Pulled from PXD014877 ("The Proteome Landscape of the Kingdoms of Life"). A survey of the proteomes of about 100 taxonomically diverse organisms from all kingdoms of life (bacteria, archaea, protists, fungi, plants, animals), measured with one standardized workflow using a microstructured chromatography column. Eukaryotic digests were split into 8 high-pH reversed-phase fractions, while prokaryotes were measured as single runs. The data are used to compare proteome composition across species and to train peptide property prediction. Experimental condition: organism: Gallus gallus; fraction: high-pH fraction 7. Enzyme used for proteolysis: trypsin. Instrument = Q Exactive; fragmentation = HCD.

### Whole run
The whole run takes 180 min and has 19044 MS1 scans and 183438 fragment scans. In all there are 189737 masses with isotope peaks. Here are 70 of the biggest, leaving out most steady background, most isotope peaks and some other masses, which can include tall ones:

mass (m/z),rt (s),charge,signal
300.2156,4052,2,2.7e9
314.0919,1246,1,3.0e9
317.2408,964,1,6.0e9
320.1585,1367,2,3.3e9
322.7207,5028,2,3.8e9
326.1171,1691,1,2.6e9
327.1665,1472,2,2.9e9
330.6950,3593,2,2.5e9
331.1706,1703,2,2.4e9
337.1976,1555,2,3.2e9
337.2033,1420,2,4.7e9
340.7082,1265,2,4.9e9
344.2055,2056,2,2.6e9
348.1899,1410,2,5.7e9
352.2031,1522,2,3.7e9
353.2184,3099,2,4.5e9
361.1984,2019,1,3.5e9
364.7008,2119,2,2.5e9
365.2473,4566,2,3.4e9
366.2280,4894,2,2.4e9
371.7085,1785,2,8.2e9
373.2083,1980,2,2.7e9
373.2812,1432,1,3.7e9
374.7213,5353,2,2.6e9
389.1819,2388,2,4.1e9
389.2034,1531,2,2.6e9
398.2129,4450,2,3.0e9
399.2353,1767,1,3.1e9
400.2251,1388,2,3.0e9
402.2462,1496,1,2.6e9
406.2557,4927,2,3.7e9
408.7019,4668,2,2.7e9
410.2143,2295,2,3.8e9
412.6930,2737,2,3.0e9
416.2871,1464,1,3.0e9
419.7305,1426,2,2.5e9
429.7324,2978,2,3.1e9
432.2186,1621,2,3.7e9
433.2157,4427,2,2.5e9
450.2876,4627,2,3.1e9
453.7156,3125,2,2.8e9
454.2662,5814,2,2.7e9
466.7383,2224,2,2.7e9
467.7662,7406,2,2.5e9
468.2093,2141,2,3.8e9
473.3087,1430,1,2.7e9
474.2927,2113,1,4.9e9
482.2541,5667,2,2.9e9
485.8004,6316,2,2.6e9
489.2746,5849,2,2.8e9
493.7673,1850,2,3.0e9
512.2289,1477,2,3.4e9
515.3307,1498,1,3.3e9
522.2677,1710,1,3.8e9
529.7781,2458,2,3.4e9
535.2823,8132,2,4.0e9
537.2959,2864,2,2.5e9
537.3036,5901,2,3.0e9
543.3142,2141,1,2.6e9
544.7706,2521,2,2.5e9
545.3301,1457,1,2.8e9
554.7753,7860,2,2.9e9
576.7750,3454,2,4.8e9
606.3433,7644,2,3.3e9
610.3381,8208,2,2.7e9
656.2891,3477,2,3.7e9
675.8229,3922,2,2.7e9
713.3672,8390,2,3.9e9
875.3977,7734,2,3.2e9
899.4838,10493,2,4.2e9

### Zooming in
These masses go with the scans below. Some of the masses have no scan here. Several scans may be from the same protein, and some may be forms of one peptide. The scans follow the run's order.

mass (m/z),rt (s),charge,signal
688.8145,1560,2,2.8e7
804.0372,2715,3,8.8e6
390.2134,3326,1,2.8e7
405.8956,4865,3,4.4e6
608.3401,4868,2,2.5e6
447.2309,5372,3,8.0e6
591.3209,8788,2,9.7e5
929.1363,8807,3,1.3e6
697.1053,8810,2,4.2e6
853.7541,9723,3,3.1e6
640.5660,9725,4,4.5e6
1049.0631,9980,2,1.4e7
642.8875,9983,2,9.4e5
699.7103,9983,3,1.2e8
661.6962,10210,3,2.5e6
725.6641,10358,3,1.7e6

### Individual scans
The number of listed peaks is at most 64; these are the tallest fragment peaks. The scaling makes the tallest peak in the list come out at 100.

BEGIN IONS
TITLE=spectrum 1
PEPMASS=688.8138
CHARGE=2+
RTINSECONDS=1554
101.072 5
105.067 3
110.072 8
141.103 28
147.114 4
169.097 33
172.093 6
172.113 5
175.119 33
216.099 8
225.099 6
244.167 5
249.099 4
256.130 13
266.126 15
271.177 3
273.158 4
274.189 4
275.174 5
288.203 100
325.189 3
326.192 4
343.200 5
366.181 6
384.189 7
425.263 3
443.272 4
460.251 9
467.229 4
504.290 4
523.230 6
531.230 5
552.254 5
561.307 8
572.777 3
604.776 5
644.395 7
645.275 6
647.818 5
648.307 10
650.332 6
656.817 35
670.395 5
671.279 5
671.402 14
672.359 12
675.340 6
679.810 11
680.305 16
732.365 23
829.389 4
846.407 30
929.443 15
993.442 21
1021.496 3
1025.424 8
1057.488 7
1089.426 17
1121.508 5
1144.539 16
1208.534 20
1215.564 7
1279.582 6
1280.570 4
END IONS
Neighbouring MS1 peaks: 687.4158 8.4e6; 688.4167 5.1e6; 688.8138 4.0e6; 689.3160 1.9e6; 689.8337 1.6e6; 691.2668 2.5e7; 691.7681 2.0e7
Putative IDs:
- PASQM(ox)NGNTGDIR (0.99)
Assigned peaks: 101.072 imm. Q | 141.103 a2 | 169.097 b2 | 175.119 y1 | 216.099 internal SQ | 256.130 b3 | 271.177 y2-NH3 | 288.203 y2 | 366.181 b4-H2O | 384.189 b4 | 460.251 y4 | 467.229 b5-CH4SO | 531.230 b5 | 552.254 y10-H2O++ | 561.307 y5 | 604.776 y11++ | 645.275 b6 | 656.817 precursor-CH4SO++ | 675.340 y6 | 679.810 precursor-H2O++ | 680.305 precursor-NH3++ | 732.365 y7 | 829.389 y8-NH3 | 846.407 y8 | 929.443 y9-CH4SO | 993.442 y9 | 1025.424 b11-CH4SO | 1089.426 b11 | 1121.508 y10 | 1144.539 y11-CH4SO | 1208.534 y11 | 1279.582 y12

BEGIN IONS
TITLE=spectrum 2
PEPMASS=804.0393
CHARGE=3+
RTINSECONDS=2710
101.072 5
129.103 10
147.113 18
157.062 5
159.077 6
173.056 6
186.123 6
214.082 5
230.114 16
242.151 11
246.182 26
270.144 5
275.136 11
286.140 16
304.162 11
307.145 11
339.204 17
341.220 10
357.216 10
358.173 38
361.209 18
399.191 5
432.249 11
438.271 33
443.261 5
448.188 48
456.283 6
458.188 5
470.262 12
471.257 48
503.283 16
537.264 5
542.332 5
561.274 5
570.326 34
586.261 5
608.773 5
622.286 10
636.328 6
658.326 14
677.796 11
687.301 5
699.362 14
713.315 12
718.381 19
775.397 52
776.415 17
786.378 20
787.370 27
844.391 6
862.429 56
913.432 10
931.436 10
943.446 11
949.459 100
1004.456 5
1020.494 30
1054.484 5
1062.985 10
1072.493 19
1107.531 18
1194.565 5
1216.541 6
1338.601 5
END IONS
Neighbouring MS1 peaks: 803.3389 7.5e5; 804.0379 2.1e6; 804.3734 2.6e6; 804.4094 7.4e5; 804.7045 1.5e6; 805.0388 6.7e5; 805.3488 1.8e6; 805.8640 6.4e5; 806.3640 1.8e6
Putative IDs:
- GDLGDQTK(cam)AEGSSSASSGSQAADVK (0.70)
Assigned peaks: 101.072 imm. Q | 129.103 y1-H2O | 147.113 y1 | 159.077 internal SA | 173.056 b2 | 230.114 internal QT | 246.182 y2 | 286.140 b3 | 358.173 internal SQAA | 361.209 y3 | 432.249 y4 | 458.188 b5 | 503.283 y5 | 608.773 b12++ | 687.301 b7 | 718.381 y7 | 775.397 y8 | 862.429 y9 | 943.446 b9 | 949.459 y10 | 1020.494 y11 | 1054.484 b10-H2O | 1062.985 y22++ | 1072.493 b10 | 1107.531 y12 | 1194.565 y13 | 1216.541 b12 | 1338.601 y15

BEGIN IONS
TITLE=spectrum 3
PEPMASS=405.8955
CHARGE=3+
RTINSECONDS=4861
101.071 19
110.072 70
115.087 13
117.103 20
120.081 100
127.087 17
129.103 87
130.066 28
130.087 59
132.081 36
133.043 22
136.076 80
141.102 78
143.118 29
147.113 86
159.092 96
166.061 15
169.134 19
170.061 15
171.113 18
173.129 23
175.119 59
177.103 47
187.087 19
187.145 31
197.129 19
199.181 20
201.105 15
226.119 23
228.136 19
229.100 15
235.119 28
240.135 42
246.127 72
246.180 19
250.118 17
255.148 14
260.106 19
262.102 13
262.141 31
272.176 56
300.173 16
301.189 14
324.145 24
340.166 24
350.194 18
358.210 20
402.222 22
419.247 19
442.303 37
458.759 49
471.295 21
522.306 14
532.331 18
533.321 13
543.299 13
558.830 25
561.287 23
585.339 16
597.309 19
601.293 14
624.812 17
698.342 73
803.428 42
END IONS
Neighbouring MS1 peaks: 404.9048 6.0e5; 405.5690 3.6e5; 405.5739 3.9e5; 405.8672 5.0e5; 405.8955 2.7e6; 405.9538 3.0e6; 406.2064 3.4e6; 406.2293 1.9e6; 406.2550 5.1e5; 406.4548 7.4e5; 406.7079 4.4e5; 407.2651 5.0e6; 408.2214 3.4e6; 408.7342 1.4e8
Putative IDs:
- LWLGK(cam)AVEDK (0.70)
Assigned peaks: 129.103 y1-H2O | 130.087 y1-NH3 | 147.113 y1 | 159.092 imm. W | 187.087 y3-H2O++ | 262.141 y2 | 272.176 a2 | 300.173 b2 | 402.222 y7++ | 458.759 y8++ | 561.287 y5 | 803.428 y7

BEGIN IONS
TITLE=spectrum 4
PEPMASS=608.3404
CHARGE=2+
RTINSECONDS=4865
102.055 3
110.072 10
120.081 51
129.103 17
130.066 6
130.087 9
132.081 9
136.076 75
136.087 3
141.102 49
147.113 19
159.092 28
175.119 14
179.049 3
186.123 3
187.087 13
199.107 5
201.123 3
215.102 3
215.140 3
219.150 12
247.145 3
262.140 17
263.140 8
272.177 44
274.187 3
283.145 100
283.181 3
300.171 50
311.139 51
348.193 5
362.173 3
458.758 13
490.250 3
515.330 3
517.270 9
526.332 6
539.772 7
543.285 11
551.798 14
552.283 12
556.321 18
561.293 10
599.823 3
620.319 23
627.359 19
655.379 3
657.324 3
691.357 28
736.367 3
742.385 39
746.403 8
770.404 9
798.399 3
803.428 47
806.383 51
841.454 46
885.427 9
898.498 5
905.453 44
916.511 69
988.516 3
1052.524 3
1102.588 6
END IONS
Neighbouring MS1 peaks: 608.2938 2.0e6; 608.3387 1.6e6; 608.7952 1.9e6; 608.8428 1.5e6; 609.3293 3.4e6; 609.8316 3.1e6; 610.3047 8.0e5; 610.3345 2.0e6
Putative IDs:
- LWLGK(cam)AVEDK (0.90)
Assigned peaks: 102.055 imm. E | 129.103 y1-H2O | 130.087 y1-NH3 | 147.113 y1 | 159.092 imm. W | 262.140 y2 | 272.177 a2 | 300.171 b2 | 458.758 y8++ | 490.250 y4 | 551.798 y9++ | 561.293 y5 | 599.823 precursor-NH3++ | 746.403 y6 | 803.428 y7 | 898.498 y8-H2O | 916.511 y8 | 1102.588 y9

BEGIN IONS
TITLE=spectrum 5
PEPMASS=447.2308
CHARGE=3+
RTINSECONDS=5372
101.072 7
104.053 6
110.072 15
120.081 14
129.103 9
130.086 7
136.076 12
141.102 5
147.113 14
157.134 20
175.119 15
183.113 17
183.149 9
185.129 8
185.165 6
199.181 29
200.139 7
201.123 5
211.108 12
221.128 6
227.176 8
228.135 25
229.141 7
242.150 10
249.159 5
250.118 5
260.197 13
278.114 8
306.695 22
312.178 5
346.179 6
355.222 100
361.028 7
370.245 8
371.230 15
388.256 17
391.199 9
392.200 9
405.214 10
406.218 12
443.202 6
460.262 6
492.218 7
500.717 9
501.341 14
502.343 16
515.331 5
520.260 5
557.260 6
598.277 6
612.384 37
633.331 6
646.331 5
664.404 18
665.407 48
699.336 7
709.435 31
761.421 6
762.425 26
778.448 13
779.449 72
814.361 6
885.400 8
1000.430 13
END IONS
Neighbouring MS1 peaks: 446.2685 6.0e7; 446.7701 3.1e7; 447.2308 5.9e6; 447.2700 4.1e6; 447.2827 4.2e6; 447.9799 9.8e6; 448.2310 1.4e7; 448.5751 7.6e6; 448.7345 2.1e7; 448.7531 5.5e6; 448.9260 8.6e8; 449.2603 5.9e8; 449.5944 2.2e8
Putative IDs:
- LLIDADNC(cam)LHR (0.90)
Assigned peaks: 110.072 imm. H | 175.119 y1 | 199.181 a2 | 227.176 b2 | 312.178 y2 | 443.202 y7++ | 500.717 y8++ | 557.260 y9++ | 699.336 y5 | 814.361 y6 | 885.400 y7 | 1000.430 y8

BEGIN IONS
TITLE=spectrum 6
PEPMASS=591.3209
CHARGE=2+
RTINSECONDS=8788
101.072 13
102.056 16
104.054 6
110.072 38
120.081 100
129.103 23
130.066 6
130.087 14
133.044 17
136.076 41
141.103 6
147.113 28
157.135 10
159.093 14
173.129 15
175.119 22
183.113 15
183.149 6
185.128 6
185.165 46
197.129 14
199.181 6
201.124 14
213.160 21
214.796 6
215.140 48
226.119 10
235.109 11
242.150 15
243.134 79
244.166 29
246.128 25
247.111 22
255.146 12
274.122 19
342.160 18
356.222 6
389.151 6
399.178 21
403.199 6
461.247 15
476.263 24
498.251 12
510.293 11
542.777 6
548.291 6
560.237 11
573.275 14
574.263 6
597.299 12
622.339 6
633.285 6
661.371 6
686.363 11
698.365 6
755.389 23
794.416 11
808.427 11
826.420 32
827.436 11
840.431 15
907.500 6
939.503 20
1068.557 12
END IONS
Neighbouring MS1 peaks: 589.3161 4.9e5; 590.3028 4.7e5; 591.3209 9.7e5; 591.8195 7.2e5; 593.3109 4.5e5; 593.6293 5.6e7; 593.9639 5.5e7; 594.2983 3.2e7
Putative IDs:
- LEIAGTVVGHW (0.99)
Assigned peaks: 102.056 imm. E | 110.072 imm. H | 159.093 imm. W | 215.140 a2 | 242.150 internal IAG | 243.134 b2 | 342.160 y2 | 356.222 b3 | 399.178 y3 | 461.247 y9-H2O++ | 498.251 y4 | 698.365 y6 | 755.389 y7 | 808.427 y8-H2O | 826.420 y8 | 939.503 y9 | 1068.557 y10

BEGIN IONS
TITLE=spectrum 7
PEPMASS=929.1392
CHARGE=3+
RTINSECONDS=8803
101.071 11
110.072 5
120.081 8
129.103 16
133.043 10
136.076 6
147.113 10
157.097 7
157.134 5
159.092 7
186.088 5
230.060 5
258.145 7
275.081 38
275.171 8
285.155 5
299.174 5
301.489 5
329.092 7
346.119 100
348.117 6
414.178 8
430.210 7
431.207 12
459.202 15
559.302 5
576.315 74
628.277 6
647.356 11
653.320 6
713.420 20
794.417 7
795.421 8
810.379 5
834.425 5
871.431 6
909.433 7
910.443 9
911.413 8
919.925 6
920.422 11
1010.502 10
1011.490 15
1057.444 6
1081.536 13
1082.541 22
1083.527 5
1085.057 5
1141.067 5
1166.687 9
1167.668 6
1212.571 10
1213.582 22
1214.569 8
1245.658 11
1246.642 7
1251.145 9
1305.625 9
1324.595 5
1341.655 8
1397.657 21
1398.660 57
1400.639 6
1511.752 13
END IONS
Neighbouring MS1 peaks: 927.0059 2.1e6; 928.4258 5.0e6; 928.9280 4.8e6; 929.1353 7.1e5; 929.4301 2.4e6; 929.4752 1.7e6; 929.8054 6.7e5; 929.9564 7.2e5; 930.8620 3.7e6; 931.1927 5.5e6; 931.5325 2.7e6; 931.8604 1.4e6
Putative IDs:
- GVQGFQDYIEK(cam)HC(cam)PSAVVPVELQK (0.25)
- GVQGFQDYIEKH(cam)C(cam)PSAVVPVELQK (0.10)
Assigned peaks (top candidate): 101.071 imm. Q | 110.072 imm. H | 120.081 imm. F | 129.103 a2 | 133.043 imm. C(cam) | 136.076 imm. Y | 147.113 y1 | 157.097 b2 | 258.145 y2-NH3 | 275.171 y2 | 285.155 b3 | 653.320 b11-NH3++ | 713.420 y6 | 810.379 b13++ | 834.425 y21+++ | 1085.057 y18++ | 1166.687 y11 | 1251.145 y21++ | 1305.625 b11-NH3

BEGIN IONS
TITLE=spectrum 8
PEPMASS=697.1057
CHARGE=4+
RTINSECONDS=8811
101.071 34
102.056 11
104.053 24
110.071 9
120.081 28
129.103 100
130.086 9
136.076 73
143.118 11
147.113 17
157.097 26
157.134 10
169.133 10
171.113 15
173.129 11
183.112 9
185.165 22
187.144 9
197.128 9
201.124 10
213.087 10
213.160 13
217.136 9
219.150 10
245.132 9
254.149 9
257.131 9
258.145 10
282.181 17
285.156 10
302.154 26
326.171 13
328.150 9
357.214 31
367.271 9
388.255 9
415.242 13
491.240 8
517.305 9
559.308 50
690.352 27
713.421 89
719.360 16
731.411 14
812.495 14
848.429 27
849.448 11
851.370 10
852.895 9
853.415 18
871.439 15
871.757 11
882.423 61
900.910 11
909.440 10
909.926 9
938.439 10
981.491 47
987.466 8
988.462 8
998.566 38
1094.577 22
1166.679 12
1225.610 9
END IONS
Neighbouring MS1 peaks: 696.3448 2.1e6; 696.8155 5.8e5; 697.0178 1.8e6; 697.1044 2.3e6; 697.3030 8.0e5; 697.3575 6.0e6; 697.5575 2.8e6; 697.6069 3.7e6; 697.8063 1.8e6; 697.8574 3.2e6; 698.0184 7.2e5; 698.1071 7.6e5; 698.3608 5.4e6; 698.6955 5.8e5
Putative IDs:
- GVQGFQDYIEK(cam)HC(cam)PSAVVPVELQK (0.25)
- GVQGFQDYIEKH(cam)C(cam)PSAVVPVELQK (0.10)
Assigned peaks (top candidate): 101.071 imm. Q | 102.056 imm. E | 110.071 imm. H | 120.081 imm. F | 129.103 a2 | 130.086 y1-NH3 | 136.076 imm. Y | 147.113 y1 | 157.097 b2 | 258.145 y2-NH3 | 285.156 b3 | 326.171 internal PVE | 357.214 y6++ | 388.255 y3 | 713.421 y6 | 812.495 y7 | 987.466 b17++ | 1166.679 y11

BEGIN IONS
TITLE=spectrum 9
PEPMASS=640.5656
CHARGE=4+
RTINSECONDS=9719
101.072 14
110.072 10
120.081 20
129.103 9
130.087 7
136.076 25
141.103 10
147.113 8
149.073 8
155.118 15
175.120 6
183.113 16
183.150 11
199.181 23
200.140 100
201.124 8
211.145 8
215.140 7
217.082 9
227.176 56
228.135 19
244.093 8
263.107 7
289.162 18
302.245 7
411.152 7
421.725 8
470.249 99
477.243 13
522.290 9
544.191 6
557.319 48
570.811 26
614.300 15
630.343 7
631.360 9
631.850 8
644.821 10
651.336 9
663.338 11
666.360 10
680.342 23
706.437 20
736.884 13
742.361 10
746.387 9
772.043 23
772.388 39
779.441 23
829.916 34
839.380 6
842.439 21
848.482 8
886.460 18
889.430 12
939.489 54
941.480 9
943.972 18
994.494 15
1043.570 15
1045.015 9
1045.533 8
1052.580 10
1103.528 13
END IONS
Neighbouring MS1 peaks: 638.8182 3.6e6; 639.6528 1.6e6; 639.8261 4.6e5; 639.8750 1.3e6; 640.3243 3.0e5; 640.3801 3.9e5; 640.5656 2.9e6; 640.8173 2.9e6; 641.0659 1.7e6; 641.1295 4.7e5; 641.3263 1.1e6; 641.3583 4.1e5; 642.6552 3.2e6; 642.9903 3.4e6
Putative IDs:
- NIQDTTDLDAIAK(cam)DVFQHSQSR (0.75)
Assigned peaks: 101.072 imm. Q | 110.072 imm. H | 120.081 imm. F | 175.120 y1 | 200.140 a2 | 228.135 b2 | 477.243 y4 | 614.300 y5 | 644.821 y10++ | 663.338 y17+++ | 680.342 y11++ | 736.884 y12++ | 742.361 y6 | 829.916 y14++ | 886.460 y15++ | 889.430 y7 | 943.972 y16++ | 994.494 y17++ | 1045.015 y18++ | 1103.528 y9

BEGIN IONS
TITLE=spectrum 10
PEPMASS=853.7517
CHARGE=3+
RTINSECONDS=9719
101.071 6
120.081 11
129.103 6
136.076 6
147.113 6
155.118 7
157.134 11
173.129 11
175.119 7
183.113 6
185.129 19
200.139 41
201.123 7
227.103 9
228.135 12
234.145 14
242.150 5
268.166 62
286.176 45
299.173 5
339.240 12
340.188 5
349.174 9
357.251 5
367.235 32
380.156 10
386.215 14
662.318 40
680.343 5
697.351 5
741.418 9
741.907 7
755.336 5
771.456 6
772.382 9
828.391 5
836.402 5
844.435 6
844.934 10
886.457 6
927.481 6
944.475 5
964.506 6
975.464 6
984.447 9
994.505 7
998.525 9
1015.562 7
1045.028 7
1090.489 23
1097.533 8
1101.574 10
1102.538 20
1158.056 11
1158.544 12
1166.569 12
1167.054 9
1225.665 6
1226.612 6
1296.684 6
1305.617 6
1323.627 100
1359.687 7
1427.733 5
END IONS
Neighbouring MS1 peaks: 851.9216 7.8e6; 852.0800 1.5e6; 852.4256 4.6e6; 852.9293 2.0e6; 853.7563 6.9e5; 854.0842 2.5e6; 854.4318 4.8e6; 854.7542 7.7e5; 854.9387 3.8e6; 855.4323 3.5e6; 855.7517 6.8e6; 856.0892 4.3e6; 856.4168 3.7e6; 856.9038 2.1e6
Putative IDs:
- NIQDTTDLDAIAK(cam)DVFQHSQSR (0.25)
- NIQDTTDLDAIAKDVFQH(cam)SQSR (0.10)
Assigned peaks (top candidate): 101.071 imm. Q | 120.081 imm. F | 175.119 y1 | 200.139 a2 | 228.135 b2 | 680.343 y11++ | 886.457 y15++ | 994.505 y17++ | 1045.028 y18++ | 1102.538 y19++ | 1158.056 y20-NH3++ | 1166.569 y20++ | 1359.687 y11

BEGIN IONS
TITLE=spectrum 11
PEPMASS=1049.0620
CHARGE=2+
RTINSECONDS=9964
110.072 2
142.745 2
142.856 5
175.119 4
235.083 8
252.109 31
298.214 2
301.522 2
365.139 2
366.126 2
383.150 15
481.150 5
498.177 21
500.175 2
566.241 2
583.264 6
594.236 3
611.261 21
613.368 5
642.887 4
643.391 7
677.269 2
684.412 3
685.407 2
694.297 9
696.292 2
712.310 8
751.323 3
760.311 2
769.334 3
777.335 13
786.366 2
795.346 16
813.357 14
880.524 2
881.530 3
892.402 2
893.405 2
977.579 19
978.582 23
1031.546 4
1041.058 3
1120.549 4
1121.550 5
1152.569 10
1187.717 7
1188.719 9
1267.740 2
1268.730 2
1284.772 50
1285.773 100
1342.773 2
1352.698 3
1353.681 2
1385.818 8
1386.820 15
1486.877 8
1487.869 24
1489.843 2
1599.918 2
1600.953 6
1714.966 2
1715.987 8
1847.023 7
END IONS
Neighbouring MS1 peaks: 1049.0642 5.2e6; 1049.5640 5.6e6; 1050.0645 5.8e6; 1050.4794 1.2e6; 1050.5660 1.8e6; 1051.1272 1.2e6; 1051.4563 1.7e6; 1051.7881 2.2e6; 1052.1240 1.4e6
Putative IDs:
- NHMDITTPPLPPVAPEVLR (0.99)
Assigned peaks: 110.072 imm. H | 175.119 y1 | 235.083 b2-NH3 | 252.109 b2 | 365.139 b3-H2O | 366.126 b3-NH3 | 383.150 b3 | 481.150 b4-NH3 | 498.177 b4 | 583.264 a5 | 594.236 b5-NH3 | 611.261 b5 | 613.368 y5 | 642.887 y12++ | 694.297 b6-H2O | 712.310 b6 | 795.346 b7-H2O | 813.357 b7 | 880.524 y8 | 892.402 b8-H2O | 893.405 b8-H2O iso1 | 977.579 y9 | 978.582 y9 iso1 | 1120.549 b10 | 1121.550 b10 iso1 | 1187.717 y11 | 1188.719 y11 iso1 | 1267.740 y12-NH3 | 1284.772 y12 | 1385.818 y13 | 1486.877 y14 | 1714.966 y16

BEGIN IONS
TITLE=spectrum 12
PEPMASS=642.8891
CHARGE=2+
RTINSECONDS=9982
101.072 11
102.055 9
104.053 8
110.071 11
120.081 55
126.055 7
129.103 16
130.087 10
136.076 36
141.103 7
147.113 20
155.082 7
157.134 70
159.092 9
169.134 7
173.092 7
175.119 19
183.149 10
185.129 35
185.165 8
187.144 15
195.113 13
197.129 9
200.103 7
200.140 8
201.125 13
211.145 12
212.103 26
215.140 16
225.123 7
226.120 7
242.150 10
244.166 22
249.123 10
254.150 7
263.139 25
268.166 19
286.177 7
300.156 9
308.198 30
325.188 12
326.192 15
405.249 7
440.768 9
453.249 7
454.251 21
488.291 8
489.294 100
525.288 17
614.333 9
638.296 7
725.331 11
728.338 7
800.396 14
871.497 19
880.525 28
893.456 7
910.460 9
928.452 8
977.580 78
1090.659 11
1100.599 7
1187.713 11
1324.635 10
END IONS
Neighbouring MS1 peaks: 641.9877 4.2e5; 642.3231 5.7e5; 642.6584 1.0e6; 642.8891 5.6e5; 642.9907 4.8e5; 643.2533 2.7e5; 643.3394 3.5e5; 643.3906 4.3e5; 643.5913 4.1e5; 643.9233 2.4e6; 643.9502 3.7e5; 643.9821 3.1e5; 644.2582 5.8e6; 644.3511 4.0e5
Against scan 11, the neutral mass is about 812.35 Da lighter. The peaks in common include that scan's y1, y8, y9 and y11. Moved by the same mass: that scan's b10 to 308.198 (b3 here).
Putative IDs:
- PPLPPVAPEVLR (0.70)
Assigned peaks: 102.055 imm. E | 175.119 y1 | 195.113 b2 | 268.166 internal PVA | 308.198 b3 | 405.249 b4 | 440.768 y8++ | 489.294 y9++ | 880.525 y8 | 977.580 y9 | 1090.659 y10 | 1187.713 y11

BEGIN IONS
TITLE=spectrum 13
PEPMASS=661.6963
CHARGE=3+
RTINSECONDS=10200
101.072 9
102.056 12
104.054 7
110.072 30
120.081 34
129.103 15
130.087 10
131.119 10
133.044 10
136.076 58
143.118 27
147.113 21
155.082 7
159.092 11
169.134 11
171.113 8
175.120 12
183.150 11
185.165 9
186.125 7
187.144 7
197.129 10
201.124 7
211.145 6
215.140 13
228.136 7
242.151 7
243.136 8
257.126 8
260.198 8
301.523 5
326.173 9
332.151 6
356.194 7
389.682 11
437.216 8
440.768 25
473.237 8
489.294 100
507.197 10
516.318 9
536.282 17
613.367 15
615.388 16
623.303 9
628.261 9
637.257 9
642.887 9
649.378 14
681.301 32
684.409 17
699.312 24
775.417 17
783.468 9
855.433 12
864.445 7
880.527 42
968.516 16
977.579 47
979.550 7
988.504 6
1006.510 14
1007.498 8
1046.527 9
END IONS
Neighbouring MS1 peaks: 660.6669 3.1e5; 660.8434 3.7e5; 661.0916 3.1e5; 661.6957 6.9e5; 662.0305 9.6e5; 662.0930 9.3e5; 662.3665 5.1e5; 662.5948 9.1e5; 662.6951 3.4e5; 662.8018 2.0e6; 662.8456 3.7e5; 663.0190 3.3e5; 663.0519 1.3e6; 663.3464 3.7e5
Against scan 11, the neutral mass is about 114.04 Da lighter. Recurring here: that scan's y1, y5, y8, y9 and y12++. Shifted by that mass: that scan's b7 to 699.312 (b6 here), b10 to 1006.510 (b9 here).
Putative IDs:
- HMDITTPPLPPVAPEVLR (0.90)
Assigned peaks: 102.056 imm. E | 104.054 imm. M | 110.072 imm. H | 143.118 internal VA-CO | 169.134 internal PV-CO | 171.113 internal VA | 175.120 y1 | 183.150 internal PL-CO | 187.144 internal IT-CO | 197.129 internal PV | 211.145 internal PL | 215.140 internal IT | 326.173 internal PEV | 389.682 b7-H2O++ | 440.768 y8++ | 489.294 y9++ | 516.318 y4 | 613.367 y5 | 642.887 y12++ | 681.301 b6-H2O | 684.409 y6 | 699.312 b6 | 783.468 y7 | 880.527 y8 | 977.579 y9 | 988.504 b9-H2O | 1006.510 b9

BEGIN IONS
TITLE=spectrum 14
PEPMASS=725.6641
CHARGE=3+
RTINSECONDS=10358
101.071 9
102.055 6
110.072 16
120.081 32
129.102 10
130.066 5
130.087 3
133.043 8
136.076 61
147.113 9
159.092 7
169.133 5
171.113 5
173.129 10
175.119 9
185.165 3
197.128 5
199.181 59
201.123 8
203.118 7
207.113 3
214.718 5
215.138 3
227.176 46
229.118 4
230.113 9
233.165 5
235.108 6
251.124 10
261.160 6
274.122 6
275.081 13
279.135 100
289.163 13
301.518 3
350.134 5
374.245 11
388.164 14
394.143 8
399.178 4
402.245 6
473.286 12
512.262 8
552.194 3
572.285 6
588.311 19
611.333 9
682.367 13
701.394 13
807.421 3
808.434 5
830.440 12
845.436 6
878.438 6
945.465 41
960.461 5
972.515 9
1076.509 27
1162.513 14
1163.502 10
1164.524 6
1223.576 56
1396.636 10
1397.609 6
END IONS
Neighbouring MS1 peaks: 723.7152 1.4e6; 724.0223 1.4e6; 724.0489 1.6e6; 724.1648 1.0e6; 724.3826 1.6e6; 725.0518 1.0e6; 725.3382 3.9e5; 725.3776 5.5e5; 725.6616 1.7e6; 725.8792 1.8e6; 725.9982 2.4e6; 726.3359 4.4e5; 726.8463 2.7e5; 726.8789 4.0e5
Putative IDs:
- GFHGLVAYDSDYALC(cam)NIPY (0.99)
Assigned peaks: 110.072 imm. H | 120.081 imm. F | 133.043 imm. C(cam) | 136.076 imm. Y | 279.135 y2 | 350.134 internal AYD | 388.164 internal LC(cam)N | 399.178 b4 | 512.262 b5 | 611.333 b6 | 682.367 b7 | 845.436 b8 | 960.461 b9 | 1162.513 b11 | 1396.636 b13

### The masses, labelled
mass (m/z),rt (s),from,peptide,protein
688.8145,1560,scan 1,PASQM(ox)NGNTGDIR,FAM120C
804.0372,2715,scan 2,GDLGDQTK(cam)AEGSSSASSGSQAADVK (uncertain),"FAM120C, if the peptide is right"
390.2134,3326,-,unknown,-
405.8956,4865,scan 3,LWLGK(cam)AVEDK (uncertain),"FAM120C (or a close relative), if the peptide is right"
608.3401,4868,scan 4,LWLGK(cam)AVEDK,FAM120C (or a close relative)
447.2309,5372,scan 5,LLIDADNC(cam)LHR,FAM120C
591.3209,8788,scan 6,LEIAGTVVGHW,FAM120C
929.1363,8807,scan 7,GVQGFQDYIEK(cam)HC(cam)PSAVVPVELQK (only a guess),"FAM120C, if the peptide is right"
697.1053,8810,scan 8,GVQGFQDYIEK(cam)HC(cam)PSAVVPVELQK (only a guess),"FAM120C, if the peptide is right"
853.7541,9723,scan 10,NIQDTTDLDAIAK(cam)DVFQHSQSR (only a guess),"FAM120C, if the peptide is right"
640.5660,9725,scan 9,NIQDTTDLDAIAK(cam)DVFQHSQSR (uncertain),"FAM120C, if the peptide is right"
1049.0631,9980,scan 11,NHMDITTPPLPPVAPEVLR,FAM120C
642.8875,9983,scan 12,PPLPPVAPEVLR (uncertain),"FAM120C (or a close relative), if the peptide is right"
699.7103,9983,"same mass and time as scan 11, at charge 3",NHMDITTPPLPPVAPEVLR,FAM120C
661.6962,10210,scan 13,HMDITTPPLPPVAPEVLR,FAM120C
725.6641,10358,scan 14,GFHGLVAYDSDYALC(cam)NIPY,FAM120C

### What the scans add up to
- Scans 1, 4, 5, 6, 11, 13 and 14: 7 peptides of Family with sequence similarity 120 member C (FAM120C, A0A8V1A545). These scans cover residues 46-56, 178-196, 537-555, 673-682, 899-909 and 1012-1024 of its 1070 residues. 1 of the peptides could also come from a close relative. Scans 2, 3, 7, 8, 9, 10 and 12 may belong here too.